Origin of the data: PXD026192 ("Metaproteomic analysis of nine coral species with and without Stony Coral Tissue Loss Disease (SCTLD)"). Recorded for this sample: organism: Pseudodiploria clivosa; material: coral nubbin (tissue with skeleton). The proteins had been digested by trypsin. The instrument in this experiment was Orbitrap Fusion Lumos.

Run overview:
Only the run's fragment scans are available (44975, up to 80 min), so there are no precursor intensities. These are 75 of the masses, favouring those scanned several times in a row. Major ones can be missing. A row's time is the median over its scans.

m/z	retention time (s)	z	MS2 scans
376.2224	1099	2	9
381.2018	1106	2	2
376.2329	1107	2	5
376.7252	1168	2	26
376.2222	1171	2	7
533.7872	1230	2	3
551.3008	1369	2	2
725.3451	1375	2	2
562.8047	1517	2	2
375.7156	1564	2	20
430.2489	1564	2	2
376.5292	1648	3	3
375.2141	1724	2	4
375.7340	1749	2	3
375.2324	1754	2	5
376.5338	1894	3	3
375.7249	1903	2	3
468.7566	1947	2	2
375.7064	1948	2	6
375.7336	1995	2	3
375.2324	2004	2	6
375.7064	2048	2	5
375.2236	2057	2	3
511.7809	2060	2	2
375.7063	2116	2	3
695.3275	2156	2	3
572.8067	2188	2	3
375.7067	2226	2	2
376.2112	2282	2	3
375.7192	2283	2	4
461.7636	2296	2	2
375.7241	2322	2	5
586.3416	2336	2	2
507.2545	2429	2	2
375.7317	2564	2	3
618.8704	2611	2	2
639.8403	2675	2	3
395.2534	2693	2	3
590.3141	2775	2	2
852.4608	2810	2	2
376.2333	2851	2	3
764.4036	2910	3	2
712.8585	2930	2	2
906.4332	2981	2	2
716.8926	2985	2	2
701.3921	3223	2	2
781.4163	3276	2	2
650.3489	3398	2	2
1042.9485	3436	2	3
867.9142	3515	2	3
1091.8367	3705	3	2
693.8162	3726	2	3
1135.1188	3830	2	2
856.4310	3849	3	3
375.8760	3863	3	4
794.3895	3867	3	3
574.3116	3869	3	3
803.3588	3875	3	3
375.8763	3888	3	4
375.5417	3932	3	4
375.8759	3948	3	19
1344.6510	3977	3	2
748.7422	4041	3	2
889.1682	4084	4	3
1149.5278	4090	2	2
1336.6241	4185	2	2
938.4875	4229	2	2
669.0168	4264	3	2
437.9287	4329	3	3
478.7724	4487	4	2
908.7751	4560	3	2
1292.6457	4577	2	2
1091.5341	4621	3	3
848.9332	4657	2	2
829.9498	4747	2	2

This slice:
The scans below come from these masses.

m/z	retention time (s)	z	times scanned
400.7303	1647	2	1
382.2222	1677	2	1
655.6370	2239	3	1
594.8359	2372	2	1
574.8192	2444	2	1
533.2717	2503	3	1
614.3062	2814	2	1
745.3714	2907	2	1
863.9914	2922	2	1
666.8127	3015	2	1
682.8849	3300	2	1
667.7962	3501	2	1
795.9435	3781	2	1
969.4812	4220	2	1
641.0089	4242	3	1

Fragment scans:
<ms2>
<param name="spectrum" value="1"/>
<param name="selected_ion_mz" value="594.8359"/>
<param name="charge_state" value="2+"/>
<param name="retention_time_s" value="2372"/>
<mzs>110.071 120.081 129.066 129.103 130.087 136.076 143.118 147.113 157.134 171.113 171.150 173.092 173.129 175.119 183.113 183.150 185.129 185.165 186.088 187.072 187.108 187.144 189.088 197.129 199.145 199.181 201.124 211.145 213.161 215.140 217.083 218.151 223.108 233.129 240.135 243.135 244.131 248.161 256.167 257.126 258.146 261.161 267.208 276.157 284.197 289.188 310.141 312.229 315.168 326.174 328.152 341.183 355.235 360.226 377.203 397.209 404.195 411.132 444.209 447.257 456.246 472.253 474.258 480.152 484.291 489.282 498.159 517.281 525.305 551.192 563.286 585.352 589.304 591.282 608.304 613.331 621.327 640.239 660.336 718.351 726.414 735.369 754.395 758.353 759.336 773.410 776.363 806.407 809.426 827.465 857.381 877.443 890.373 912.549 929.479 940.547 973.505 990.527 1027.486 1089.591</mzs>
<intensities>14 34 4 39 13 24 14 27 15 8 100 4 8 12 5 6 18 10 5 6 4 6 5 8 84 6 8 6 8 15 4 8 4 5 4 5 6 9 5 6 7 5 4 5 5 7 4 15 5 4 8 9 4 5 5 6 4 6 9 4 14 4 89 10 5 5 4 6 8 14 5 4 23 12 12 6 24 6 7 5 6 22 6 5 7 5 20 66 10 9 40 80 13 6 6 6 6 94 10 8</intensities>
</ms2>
Labelled peaks:
mz,ion
147.113,y1 +K
276.157,y2 +E
377.203,y3 +T
474.258,y4 +P
621.327,y5 +F
735.369,y6 +N
806.407,y7 +A
877.443,y8 +A
990.527,y9 +L
1089.591,y10 +V
199.145,b2 +VV
312.229,b3 +L
129.103,y1-H2O
130.087,y1-NH3
258.146,y2-H2O
456.246,y4-H2O
973.505,y9-NH3
171.150,a2
157.134,internal LA-CO
185.129,internal LA
185.165,internal VL-CO
186.088,internal AN
213.161,internal VL
256.167,internal LAA
257.126,internal AAN
284.197,internal VLA
310.141,internal PTE-H2O
328.152,internal PTE
355.235,internal VLAA
404.195,internal AANF
120.081,immonium F
Sequence: VVLAANFPTEK (confidence 0.99)

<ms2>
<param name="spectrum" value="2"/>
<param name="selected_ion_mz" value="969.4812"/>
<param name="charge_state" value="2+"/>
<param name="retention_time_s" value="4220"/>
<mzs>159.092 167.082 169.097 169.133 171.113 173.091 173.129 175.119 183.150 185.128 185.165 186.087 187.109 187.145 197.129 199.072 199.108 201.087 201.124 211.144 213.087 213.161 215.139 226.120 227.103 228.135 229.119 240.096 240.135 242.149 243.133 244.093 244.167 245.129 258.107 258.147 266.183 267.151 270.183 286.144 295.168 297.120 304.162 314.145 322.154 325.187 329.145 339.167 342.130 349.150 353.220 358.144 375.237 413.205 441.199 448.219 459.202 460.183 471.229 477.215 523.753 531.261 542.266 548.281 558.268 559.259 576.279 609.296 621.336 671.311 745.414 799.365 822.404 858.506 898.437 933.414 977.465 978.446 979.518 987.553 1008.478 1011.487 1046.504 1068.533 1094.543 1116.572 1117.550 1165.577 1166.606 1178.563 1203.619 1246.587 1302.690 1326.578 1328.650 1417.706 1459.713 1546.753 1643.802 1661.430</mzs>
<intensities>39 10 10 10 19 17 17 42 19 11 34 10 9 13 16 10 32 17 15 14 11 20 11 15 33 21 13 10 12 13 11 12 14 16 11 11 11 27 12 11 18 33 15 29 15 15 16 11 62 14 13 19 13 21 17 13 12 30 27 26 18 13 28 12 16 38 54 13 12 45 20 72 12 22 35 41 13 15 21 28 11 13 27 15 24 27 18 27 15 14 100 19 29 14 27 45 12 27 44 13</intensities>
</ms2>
Labelled peaks:
mz,ion
295.168,y2 +IY
186.087,b2 +QG
314.145,b3 +Q
477.215,b4 +Y
576.279,b5 +V
933.414,b8 +PME
1046.504,b9 +I
1117.550,b10 +A
1246.587,b11 +E
1643.802,b15
987.553,y9-H2O
1116.572,y10-H2O
297.120,b3-NH3
459.202,b4-H2O
460.183,b4-NH3
558.268,b5-H2O
559.259,b5-NH3
270.183,internal VAV
329.145,internal AEQ
349.150,internal GQY
358.144,internal PME
448.219,internal GQYV
471.229,internal PMEI
542.266,internal PMEIA
671.311,internal PMEIAE
Sequence: QGQYVPMEIAEQVAVIY (confidence 0.90)

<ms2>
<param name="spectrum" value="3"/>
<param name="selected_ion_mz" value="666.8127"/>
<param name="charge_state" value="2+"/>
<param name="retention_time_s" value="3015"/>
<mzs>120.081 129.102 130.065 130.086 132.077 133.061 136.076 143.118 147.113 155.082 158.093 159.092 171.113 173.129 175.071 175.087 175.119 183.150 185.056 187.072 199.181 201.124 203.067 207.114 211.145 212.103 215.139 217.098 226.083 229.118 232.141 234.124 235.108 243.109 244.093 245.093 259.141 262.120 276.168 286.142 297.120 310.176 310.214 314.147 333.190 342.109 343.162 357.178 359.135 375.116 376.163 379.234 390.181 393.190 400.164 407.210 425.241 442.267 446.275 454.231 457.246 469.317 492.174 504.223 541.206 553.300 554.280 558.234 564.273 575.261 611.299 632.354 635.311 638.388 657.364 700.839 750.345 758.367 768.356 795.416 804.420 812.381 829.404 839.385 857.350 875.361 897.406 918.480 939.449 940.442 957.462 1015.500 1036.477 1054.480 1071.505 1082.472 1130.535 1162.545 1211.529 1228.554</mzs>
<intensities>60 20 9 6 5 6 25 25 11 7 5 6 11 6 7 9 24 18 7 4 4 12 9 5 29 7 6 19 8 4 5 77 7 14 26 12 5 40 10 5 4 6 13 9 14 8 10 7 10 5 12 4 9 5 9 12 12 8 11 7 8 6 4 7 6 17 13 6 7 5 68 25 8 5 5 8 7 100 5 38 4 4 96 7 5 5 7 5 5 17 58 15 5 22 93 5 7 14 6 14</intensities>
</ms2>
Labelled peaks:
mz,ion
175.119,y1 +R
276.168,y2 +T
407.210,y3 +M
554.280,y4 +F
611.299,y5 +G
758.367,y6 +F
829.404,y7 +A
957.462,y8 +Q
1071.505,y9 +N
262.120,b2 +NF
376.163,b3 +N
504.223,b4 +Q
575.261,b5 +A
158.093,y1-NH3
259.141,y2-NH3
390.181,y3-NH3
812.381,y7-NH3
939.449,y8-H2O
940.442,y8-NH3
1054.480,y9-NH3
245.093,b2-NH3
359.135,b3-NH3
558.234,b5-NH3
234.124,a2
243.109,internal NQ
314.147,internal NQA
120.081,immonium F
Sequence: NFNQAFGFMTR (confidence 0.99)

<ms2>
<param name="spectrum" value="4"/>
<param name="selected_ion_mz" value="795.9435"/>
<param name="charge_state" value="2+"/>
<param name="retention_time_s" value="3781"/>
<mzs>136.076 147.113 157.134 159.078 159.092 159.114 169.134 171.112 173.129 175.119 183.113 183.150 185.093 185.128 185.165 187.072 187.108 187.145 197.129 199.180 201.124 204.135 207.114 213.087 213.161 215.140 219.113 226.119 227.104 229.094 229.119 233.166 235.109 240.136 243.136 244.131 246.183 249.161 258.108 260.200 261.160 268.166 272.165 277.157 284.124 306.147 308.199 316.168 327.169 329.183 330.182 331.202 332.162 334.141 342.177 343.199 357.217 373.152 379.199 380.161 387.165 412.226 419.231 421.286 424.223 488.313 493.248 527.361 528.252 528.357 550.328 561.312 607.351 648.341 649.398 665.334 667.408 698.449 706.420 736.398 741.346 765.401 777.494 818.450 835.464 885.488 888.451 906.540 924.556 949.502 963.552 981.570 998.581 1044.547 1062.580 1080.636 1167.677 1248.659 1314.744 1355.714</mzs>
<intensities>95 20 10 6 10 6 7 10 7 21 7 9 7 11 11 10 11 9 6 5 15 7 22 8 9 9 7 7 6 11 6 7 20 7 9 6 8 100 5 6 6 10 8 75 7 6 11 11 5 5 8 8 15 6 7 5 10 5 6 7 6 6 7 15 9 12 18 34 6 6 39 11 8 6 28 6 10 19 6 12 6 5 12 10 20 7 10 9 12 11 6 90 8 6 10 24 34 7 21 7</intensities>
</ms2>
Labelled peaks:
mz,ion
147.113,y1 +K
204.135,y2 +G
561.312,y5 +PM[+15.9949]L
648.341,y6 +S
818.450,y8 +GL
949.502,y9 +M
1062.580,y10 +I
1248.659,y12 +SV
159.078,b2 +SA
272.165,b3 +L
343.199,b4 +A
187.108,y2-NH3
885.488,y9-CH4SO
998.581,y10-CH4SO
1044.547,y10-H2O
412.226,b5-H2O
Sequence: SALASVIMGLSPM[+15.9949]LGK (confidence 0.75)

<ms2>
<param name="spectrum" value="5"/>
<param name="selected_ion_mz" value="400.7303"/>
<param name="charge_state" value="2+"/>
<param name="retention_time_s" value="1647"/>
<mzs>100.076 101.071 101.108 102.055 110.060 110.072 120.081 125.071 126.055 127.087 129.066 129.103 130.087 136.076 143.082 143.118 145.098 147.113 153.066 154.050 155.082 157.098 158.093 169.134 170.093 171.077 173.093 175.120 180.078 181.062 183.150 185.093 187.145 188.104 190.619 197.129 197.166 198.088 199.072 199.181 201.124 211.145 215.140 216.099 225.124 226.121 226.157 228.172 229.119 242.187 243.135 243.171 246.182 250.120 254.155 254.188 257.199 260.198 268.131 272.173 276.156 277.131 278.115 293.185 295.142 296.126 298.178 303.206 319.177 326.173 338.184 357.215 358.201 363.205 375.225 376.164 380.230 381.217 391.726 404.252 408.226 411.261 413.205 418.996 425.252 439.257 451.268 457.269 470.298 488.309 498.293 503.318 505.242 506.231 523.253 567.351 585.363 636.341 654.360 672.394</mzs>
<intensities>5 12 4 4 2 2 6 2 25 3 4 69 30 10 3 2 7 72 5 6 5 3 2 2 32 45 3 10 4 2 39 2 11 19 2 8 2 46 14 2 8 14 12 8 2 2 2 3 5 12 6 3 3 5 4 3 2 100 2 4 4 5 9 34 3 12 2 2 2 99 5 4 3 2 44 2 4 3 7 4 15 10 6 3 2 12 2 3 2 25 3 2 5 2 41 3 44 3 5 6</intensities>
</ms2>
Labelled peaks:
mz,ion
147.113,y1 +K
260.198,y2 +L
375.225,y3 +D
488.309,y4 +I
585.363,y5 +P
293.185,y5++
672.394,y6 +S
216.099,b2 +QS
129.103,y1-H2O
130.087,y1-NH3
242.187,y2-H2O
243.171,y2-NH3
357.215,y3-H2O
358.201,y3-NH3
470.298,y4-H2O
567.351,y5-H2O
198.088,b2-H2O
199.072,b2-NH3
295.142,b3-H2O
296.126,b3-NH3
408.226,b4-H2O
523.253,b5-H2O
636.341,b6-H2O
101.071,a1
188.104,a2
391.726,precursor-H2O++
157.098,internal SP-CO
183.150,internal PI-CO
185.093,internal SP
201.124,internal ID-CO
211.145,internal PI
229.119,internal ID
298.178,internal SPI
326.173,internal PID
413.205,internal SPID
439.257,internal PIDL
101.108,immonium K
Sequence: QSPIDLK (confidence 0.50) or QSPIDIK (confidence 0.50)

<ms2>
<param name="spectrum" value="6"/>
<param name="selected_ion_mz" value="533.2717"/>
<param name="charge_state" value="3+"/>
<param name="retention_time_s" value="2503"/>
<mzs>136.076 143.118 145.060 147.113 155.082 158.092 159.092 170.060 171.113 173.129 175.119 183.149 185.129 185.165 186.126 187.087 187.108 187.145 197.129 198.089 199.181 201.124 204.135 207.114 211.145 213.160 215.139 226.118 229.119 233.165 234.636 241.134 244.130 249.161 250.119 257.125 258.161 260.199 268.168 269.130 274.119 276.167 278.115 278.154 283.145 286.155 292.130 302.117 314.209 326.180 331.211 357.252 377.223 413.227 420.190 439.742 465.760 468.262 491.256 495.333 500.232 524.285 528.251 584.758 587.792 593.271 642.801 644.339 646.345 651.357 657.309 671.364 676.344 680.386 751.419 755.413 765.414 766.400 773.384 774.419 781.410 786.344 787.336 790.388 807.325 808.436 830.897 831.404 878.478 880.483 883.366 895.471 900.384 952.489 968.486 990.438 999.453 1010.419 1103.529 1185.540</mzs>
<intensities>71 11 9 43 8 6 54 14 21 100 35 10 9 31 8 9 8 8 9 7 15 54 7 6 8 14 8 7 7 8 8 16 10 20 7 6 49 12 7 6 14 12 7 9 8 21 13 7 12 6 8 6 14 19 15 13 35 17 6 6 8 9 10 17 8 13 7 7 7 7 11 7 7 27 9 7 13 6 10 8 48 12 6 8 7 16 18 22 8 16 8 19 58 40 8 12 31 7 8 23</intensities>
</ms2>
Labelled peaks:
mz,ion
175.119,y1 +R
276.167,y2 +T
413.227,y3 +H
207.114,y3++
528.251,y4 +D
786.344,y6 +EE
900.384,y7 +N
999.453,y8 +V
500.232,y8++
1185.540,y9 +W
593.271,y9++
642.801,y10++ +V
201.124,b2 +TV
314.209,b3 +L
158.092,y1-NH3
258.161,y2-H2O
883.366,y7-NH3
584.758,y9-NH3++
173.129,a2
159.092,immonium W
Sequence: TVLVWVNEEDHTR (confidence 0.99)

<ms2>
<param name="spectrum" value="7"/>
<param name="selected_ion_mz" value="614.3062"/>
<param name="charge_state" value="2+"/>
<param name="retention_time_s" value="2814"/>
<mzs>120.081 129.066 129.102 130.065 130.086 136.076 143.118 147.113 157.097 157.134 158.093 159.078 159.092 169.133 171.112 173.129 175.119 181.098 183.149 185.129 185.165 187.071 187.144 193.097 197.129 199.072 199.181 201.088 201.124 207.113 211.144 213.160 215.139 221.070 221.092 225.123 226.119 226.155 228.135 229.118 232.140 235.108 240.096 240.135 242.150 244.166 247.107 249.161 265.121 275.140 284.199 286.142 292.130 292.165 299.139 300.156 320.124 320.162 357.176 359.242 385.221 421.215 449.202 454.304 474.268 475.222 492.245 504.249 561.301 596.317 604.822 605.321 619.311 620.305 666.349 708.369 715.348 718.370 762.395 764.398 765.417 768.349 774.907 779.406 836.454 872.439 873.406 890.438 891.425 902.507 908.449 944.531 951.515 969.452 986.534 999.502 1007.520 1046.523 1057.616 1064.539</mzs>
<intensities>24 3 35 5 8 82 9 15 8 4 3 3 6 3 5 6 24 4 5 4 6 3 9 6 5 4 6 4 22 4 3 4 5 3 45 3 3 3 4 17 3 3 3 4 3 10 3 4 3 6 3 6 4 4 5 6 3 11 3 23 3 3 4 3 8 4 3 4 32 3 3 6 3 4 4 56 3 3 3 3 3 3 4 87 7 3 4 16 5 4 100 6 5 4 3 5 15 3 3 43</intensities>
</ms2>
Labelled peaks:
mz,ion
175.119,y1 +R
359.242,y3 +AL
474.268,y4 +D
561.301,y5 +S
708.369,y6 +F
779.406,y7 +A
908.449,y8 +E
1007.520,y9 +V
1064.539,y10 +G
221.092,b2 +YG
320.162,b3 +V
449.202,b4 +E
158.093,y1-NH3
890.438,y8-H2O
891.425,y8-NH3
1046.523,y10-H2O
193.097,a2
292.165,a3
129.102,internal GV-CO
157.097,internal GV
157.134,internal AL-CO
159.078,internal DA-CO
185.129,internal AL
187.071,internal DA
201.088,internal EA
201.124,internal VE-CO
207.113,internal FS-CO
229.118,internal VE
235.108,internal FS
286.142,internal GVE
300.156,internal VEA
357.176,internal GVEA
120.081,immonium F
136.076,immonium Y
Sequence: YGVEAFSDALR (confidence 0.99)

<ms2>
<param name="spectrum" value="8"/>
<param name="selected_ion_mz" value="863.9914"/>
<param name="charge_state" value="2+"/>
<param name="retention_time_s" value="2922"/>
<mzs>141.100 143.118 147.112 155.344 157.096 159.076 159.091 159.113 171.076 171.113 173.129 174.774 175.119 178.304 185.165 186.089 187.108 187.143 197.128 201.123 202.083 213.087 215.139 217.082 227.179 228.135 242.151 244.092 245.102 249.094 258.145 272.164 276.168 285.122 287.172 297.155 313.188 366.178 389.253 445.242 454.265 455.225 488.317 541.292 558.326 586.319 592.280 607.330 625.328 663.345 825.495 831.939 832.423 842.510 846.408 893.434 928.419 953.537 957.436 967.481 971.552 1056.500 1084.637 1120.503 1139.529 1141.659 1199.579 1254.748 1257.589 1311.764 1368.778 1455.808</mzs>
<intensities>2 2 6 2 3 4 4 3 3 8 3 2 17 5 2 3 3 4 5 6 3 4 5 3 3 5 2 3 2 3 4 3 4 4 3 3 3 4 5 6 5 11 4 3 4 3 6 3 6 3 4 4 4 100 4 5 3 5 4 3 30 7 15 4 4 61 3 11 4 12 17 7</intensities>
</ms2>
Labelled peaks:
mz,ion
175.119,y1 +R
276.168,y2 +T
389.253,y3 +I
488.317,y4 +V
842.510,y8
971.552,y9 +E
1084.637,y10 +L
1141.659,y11 +G
1254.748,y12 +L
1311.764,y13 +G
1368.778,y14 +G
1455.808,y15 +S
171.113,b2 +IG
272.164,b3 +T
586.319,b7
825.495,y8-NH3
953.537,y9-H2O
455.225,b6-H2O
625.328,b8-H2O
143.118,a2
558.326,a7
159.076,internal GT
173.129,internal TV-CO
187.143,internal IT-CO
197.128,internal IT-H2O
201.123,internal TV
202.083,internal SGG
215.139,internal IT
228.135,internal GGL
258.145,internal GTV
454.265,internal PGTVV
Sequence: IGTSGGLGLEPGTVVITR (confidence 0.99)

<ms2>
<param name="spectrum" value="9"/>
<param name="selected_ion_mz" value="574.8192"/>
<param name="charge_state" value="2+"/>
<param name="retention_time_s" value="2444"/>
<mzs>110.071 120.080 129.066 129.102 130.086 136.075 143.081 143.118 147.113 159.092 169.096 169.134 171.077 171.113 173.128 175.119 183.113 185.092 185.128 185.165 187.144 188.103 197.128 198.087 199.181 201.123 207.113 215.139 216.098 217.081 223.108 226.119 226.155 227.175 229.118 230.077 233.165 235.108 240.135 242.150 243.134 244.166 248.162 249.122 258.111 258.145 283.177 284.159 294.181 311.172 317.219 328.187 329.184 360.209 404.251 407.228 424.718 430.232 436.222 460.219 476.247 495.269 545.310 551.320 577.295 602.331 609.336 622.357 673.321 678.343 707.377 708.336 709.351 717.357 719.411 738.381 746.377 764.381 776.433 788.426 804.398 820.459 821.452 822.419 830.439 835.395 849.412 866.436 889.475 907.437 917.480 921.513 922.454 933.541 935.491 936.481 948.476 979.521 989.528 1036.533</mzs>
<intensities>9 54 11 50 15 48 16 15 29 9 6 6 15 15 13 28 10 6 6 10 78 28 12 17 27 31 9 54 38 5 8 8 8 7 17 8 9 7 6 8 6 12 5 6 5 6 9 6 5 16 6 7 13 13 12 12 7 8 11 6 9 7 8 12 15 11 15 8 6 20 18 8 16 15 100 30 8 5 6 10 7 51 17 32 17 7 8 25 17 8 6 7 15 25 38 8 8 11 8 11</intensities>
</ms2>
Labelled peaks:
mz,ion
147.113,y1 +K
317.219,y3 +GL
404.251,y4 +S
551.320,y5 +F
622.357,y6 +A
719.411,y7 +P
360.209,y7++
820.459,y8 +T
933.541,y9 +L
216.098,b2 +NT
329.184,b3 +L
430.232,b4 +T
129.102,y1-H2O
130.086,y1-NH3
198.087,b2-H2O
311.172,b3-H2O
188.103,a2
240.135,internal SGL-H2O
258.145,internal SGL
460.219,internal PAFSG
120.080,immonium F
Sequence: NTLTPAFSGLK (confidence 0.99)

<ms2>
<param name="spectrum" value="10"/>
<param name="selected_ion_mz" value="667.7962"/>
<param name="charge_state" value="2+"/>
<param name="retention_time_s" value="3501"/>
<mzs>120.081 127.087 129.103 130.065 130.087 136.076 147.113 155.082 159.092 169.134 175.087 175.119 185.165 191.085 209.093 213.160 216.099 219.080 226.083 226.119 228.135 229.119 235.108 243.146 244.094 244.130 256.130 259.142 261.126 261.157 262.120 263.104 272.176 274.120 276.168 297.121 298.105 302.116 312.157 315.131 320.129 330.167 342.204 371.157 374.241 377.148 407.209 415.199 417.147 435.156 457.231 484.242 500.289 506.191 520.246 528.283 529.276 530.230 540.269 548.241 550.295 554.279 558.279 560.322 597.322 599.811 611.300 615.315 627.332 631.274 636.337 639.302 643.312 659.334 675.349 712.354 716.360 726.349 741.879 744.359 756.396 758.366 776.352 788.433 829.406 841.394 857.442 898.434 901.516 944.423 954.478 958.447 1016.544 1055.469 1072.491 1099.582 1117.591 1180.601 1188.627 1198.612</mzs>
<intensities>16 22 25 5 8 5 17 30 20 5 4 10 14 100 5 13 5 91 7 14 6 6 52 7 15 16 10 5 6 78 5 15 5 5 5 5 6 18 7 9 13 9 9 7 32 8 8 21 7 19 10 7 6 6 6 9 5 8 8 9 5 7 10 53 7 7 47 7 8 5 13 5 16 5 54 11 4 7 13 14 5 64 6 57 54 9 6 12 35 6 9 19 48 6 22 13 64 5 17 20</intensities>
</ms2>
Compared with scan 3, the neutral mass is about 1.97 Da heavier. Shared peaks include that scan's y1, y2, y3, y4, y5, y6 and y7. Moved by the same mass: scan 3's b4 to 506.191.
Labelled peaks:
mz,ion
175.119,y1 +R
276.168,y2 +T
407.209,y3 +M
554.279,y4 +F
611.300,y5 +G
758.366,y6 +F
829.406,y7 +A
958.447,y8 +Q[+0.9840]
1072.491,y9 +N
263.104,b2 +N[+0.9840]F
377.148,b3 +N
506.191,b4 +Q[+0.9840]
259.142,y2-NH3
1055.469,y9-NH3
235.108,a2
315.131,internal NQ[+0.9840]A
120.081,immonium F
Sequence: N[+0.9840]FNQ[+0.9840]AFGFMTR (confidence 0.95)

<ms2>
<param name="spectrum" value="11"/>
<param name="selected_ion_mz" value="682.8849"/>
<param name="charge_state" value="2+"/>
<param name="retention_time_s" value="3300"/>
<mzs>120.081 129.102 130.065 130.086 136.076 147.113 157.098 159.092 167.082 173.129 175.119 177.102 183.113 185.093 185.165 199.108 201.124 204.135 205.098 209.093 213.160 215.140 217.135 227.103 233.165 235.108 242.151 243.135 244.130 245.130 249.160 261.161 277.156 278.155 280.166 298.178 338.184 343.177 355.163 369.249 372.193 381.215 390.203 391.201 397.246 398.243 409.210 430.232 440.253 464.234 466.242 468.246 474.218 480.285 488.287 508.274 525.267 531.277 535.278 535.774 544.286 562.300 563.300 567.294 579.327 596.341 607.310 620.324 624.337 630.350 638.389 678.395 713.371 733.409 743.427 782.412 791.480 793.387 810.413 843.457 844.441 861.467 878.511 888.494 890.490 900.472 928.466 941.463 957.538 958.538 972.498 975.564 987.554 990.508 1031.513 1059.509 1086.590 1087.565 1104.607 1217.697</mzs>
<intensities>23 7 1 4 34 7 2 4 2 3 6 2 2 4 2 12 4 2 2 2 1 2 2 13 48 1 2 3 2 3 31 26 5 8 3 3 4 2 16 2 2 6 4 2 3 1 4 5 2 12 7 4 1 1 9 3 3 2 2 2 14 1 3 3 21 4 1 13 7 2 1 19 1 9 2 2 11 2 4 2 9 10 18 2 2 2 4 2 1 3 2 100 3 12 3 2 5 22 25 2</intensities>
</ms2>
Labelled peaks: no ion series assigned
Sequence: unknown

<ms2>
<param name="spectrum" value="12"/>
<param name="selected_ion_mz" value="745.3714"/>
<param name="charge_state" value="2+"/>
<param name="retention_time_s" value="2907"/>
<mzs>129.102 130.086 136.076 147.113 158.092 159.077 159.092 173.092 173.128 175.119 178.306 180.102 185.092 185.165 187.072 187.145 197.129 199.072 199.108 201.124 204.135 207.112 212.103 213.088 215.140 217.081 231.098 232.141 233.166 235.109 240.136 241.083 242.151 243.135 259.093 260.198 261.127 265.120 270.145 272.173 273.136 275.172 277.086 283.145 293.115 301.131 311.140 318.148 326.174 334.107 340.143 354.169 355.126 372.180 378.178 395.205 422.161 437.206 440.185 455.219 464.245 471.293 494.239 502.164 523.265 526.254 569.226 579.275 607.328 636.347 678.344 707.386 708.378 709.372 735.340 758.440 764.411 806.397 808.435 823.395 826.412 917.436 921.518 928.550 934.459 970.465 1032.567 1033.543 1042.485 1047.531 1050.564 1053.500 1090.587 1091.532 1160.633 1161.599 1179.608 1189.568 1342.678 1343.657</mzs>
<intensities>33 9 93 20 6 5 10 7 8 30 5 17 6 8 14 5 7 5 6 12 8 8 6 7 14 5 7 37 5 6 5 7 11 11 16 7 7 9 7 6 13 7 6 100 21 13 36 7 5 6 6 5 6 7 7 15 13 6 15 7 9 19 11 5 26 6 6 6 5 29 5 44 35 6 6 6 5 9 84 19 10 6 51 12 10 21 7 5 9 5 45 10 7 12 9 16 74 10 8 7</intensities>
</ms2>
Labelled peaks: no ion series assigned
Sequence: unassigned

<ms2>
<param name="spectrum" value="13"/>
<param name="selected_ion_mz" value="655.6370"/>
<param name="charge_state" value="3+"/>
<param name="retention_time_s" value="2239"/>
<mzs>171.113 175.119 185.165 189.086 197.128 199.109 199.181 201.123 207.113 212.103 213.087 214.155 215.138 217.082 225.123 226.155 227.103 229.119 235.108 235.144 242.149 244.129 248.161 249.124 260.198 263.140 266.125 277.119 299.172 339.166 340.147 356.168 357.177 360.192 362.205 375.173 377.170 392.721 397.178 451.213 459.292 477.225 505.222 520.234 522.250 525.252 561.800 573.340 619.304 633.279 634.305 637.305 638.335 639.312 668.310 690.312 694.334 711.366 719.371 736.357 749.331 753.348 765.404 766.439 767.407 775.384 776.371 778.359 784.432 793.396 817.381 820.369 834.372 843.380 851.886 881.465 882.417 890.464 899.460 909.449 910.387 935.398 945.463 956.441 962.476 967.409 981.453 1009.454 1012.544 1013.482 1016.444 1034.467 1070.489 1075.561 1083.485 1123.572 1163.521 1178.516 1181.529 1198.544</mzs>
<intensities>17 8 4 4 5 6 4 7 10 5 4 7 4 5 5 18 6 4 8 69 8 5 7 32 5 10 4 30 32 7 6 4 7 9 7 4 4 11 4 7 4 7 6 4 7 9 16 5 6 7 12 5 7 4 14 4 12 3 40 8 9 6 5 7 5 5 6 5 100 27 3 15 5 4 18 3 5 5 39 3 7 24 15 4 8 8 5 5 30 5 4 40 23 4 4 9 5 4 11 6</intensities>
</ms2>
Labelled peaks:
mz,ion
248.161,y2 +TK
362.205,y3 +N
639.312,y5 +NY
736.357,y6 +P
793.396,y7 +G
956.441,y8 +Y
1013.482,y9 +G
1070.489,y10 +G
1198.544,y11 +Q
668.310,y12++ +H
778.359,y14++ +GY
851.886,y15++ +F
263.140,b2 +YV
1009.454,b9
505.222,b9++
775.384,y7-H2O
776.371,y7-NH3
1181.529,y11-NH3
843.380,y15-NH3++
749.331,b6-H2O
375.173,b6-H2O++
935.398,b8-NH3
235.144,a2
981.453,a9
Sequence: YVFGYHQGGYGPNYNTK (confidence 0.99)

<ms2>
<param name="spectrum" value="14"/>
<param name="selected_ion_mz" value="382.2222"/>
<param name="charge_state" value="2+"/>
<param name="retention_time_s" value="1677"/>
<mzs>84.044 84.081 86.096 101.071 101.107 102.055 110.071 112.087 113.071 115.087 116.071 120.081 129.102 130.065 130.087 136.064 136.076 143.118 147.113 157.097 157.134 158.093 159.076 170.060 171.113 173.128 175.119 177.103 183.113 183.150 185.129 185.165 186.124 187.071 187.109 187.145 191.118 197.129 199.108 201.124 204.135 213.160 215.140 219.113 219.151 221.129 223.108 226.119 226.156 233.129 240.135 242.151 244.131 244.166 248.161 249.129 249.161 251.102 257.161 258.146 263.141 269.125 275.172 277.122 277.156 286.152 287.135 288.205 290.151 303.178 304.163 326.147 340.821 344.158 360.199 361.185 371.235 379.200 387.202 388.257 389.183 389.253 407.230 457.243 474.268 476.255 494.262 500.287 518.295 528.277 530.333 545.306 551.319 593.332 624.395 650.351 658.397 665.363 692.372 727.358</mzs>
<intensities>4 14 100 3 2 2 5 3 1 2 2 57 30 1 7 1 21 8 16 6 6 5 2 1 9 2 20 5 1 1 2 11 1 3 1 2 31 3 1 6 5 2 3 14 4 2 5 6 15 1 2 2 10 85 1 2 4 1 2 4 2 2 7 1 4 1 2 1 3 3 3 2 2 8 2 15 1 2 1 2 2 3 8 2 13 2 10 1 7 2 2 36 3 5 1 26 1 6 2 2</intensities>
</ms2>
Labelled peaks:
mz,ion
147.113,y1 +K
244.166,y2 +P
407.230,y3 +Y
494.262,y4 +S
593.332,y5 +V
650.351,y6 +G
171.113,b2 +LG
129.102,y1-H2O
130.087,y1-NH3
226.156,y2-H2O
476.255,y4-H2O
143.118,a2
226.119,internal GVS-H2O
244.131,internal GVS
84.081,immonium K-NH3
86.096,immonium L/I
101.107,immonium K
136.076,immonium Y
Sequence: LGVSYPK (confidence 0.95)

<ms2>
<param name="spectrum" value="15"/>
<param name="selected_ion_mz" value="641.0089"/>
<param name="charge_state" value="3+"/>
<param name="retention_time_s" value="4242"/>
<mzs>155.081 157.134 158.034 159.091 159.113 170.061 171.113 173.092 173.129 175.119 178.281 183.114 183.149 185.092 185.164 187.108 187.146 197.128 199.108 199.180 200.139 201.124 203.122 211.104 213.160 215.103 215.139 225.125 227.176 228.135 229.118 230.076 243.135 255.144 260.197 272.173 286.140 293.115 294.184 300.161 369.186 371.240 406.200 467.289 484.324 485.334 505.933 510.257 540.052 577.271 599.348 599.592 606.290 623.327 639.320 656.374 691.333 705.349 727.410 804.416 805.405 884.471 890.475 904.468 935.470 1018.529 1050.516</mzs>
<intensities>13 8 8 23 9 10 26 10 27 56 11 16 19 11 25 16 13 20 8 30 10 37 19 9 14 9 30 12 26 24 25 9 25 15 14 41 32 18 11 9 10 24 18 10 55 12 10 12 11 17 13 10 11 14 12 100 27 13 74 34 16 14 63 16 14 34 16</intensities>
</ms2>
Labelled peaks:
mz,ion
175.119,y1 +R
272.173,y2 +P
371.240,y3 +V
484.324,y4 +I
599.348,y5 +N[+0.9840]
656.374,y6 +G
727.410,y7 +A
890.475,y8 +Y
1018.529,y9 +Q
171.113,b2 +VA
286.140,b3 +D
691.333,b6 +LYE
804.416,b7 +L
255.144,y2-NH3
185.164,internal LV-CO
197.128,internal VP
200.139,internal VQ-CO
201.124,internal DL-CO
213.160,internal LV
215.139,internal EL-CO
225.125,internal EL-H2O
228.135,internal VQ
229.118,internal DL
243.135,internal EL
293.115,internal YE
406.200,internal LYE
Sequence: VADLYELVQYAGN[+0.9840]IVPR (confidence 0.99)

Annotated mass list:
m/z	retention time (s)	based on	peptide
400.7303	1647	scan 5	QSPIDLK (I or L uncertain)
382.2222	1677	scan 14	LGVSYPK
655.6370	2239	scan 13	YVFGYHQGGYGPNYNTK
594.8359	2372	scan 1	VVLAANFPTEK
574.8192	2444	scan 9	NTLTPAFSGLK
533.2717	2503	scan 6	TVLVWVNEEDHTR
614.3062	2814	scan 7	YGVEAFSDALR
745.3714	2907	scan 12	no label
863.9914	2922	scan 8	IGTSGGLGLEPGTVVITR
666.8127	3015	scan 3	NFNQAFGFMTR
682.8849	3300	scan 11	no label
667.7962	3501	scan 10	N[+0.9840]FNQ[+0.9840]AFGFMTR
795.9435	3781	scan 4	SALASVIMGLSPM[+15.9949]LGK (uncertain)
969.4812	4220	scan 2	QGQYVPMEIAEQVAVIY
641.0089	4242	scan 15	VADLYELVQYAGN[+0.9840]IVPR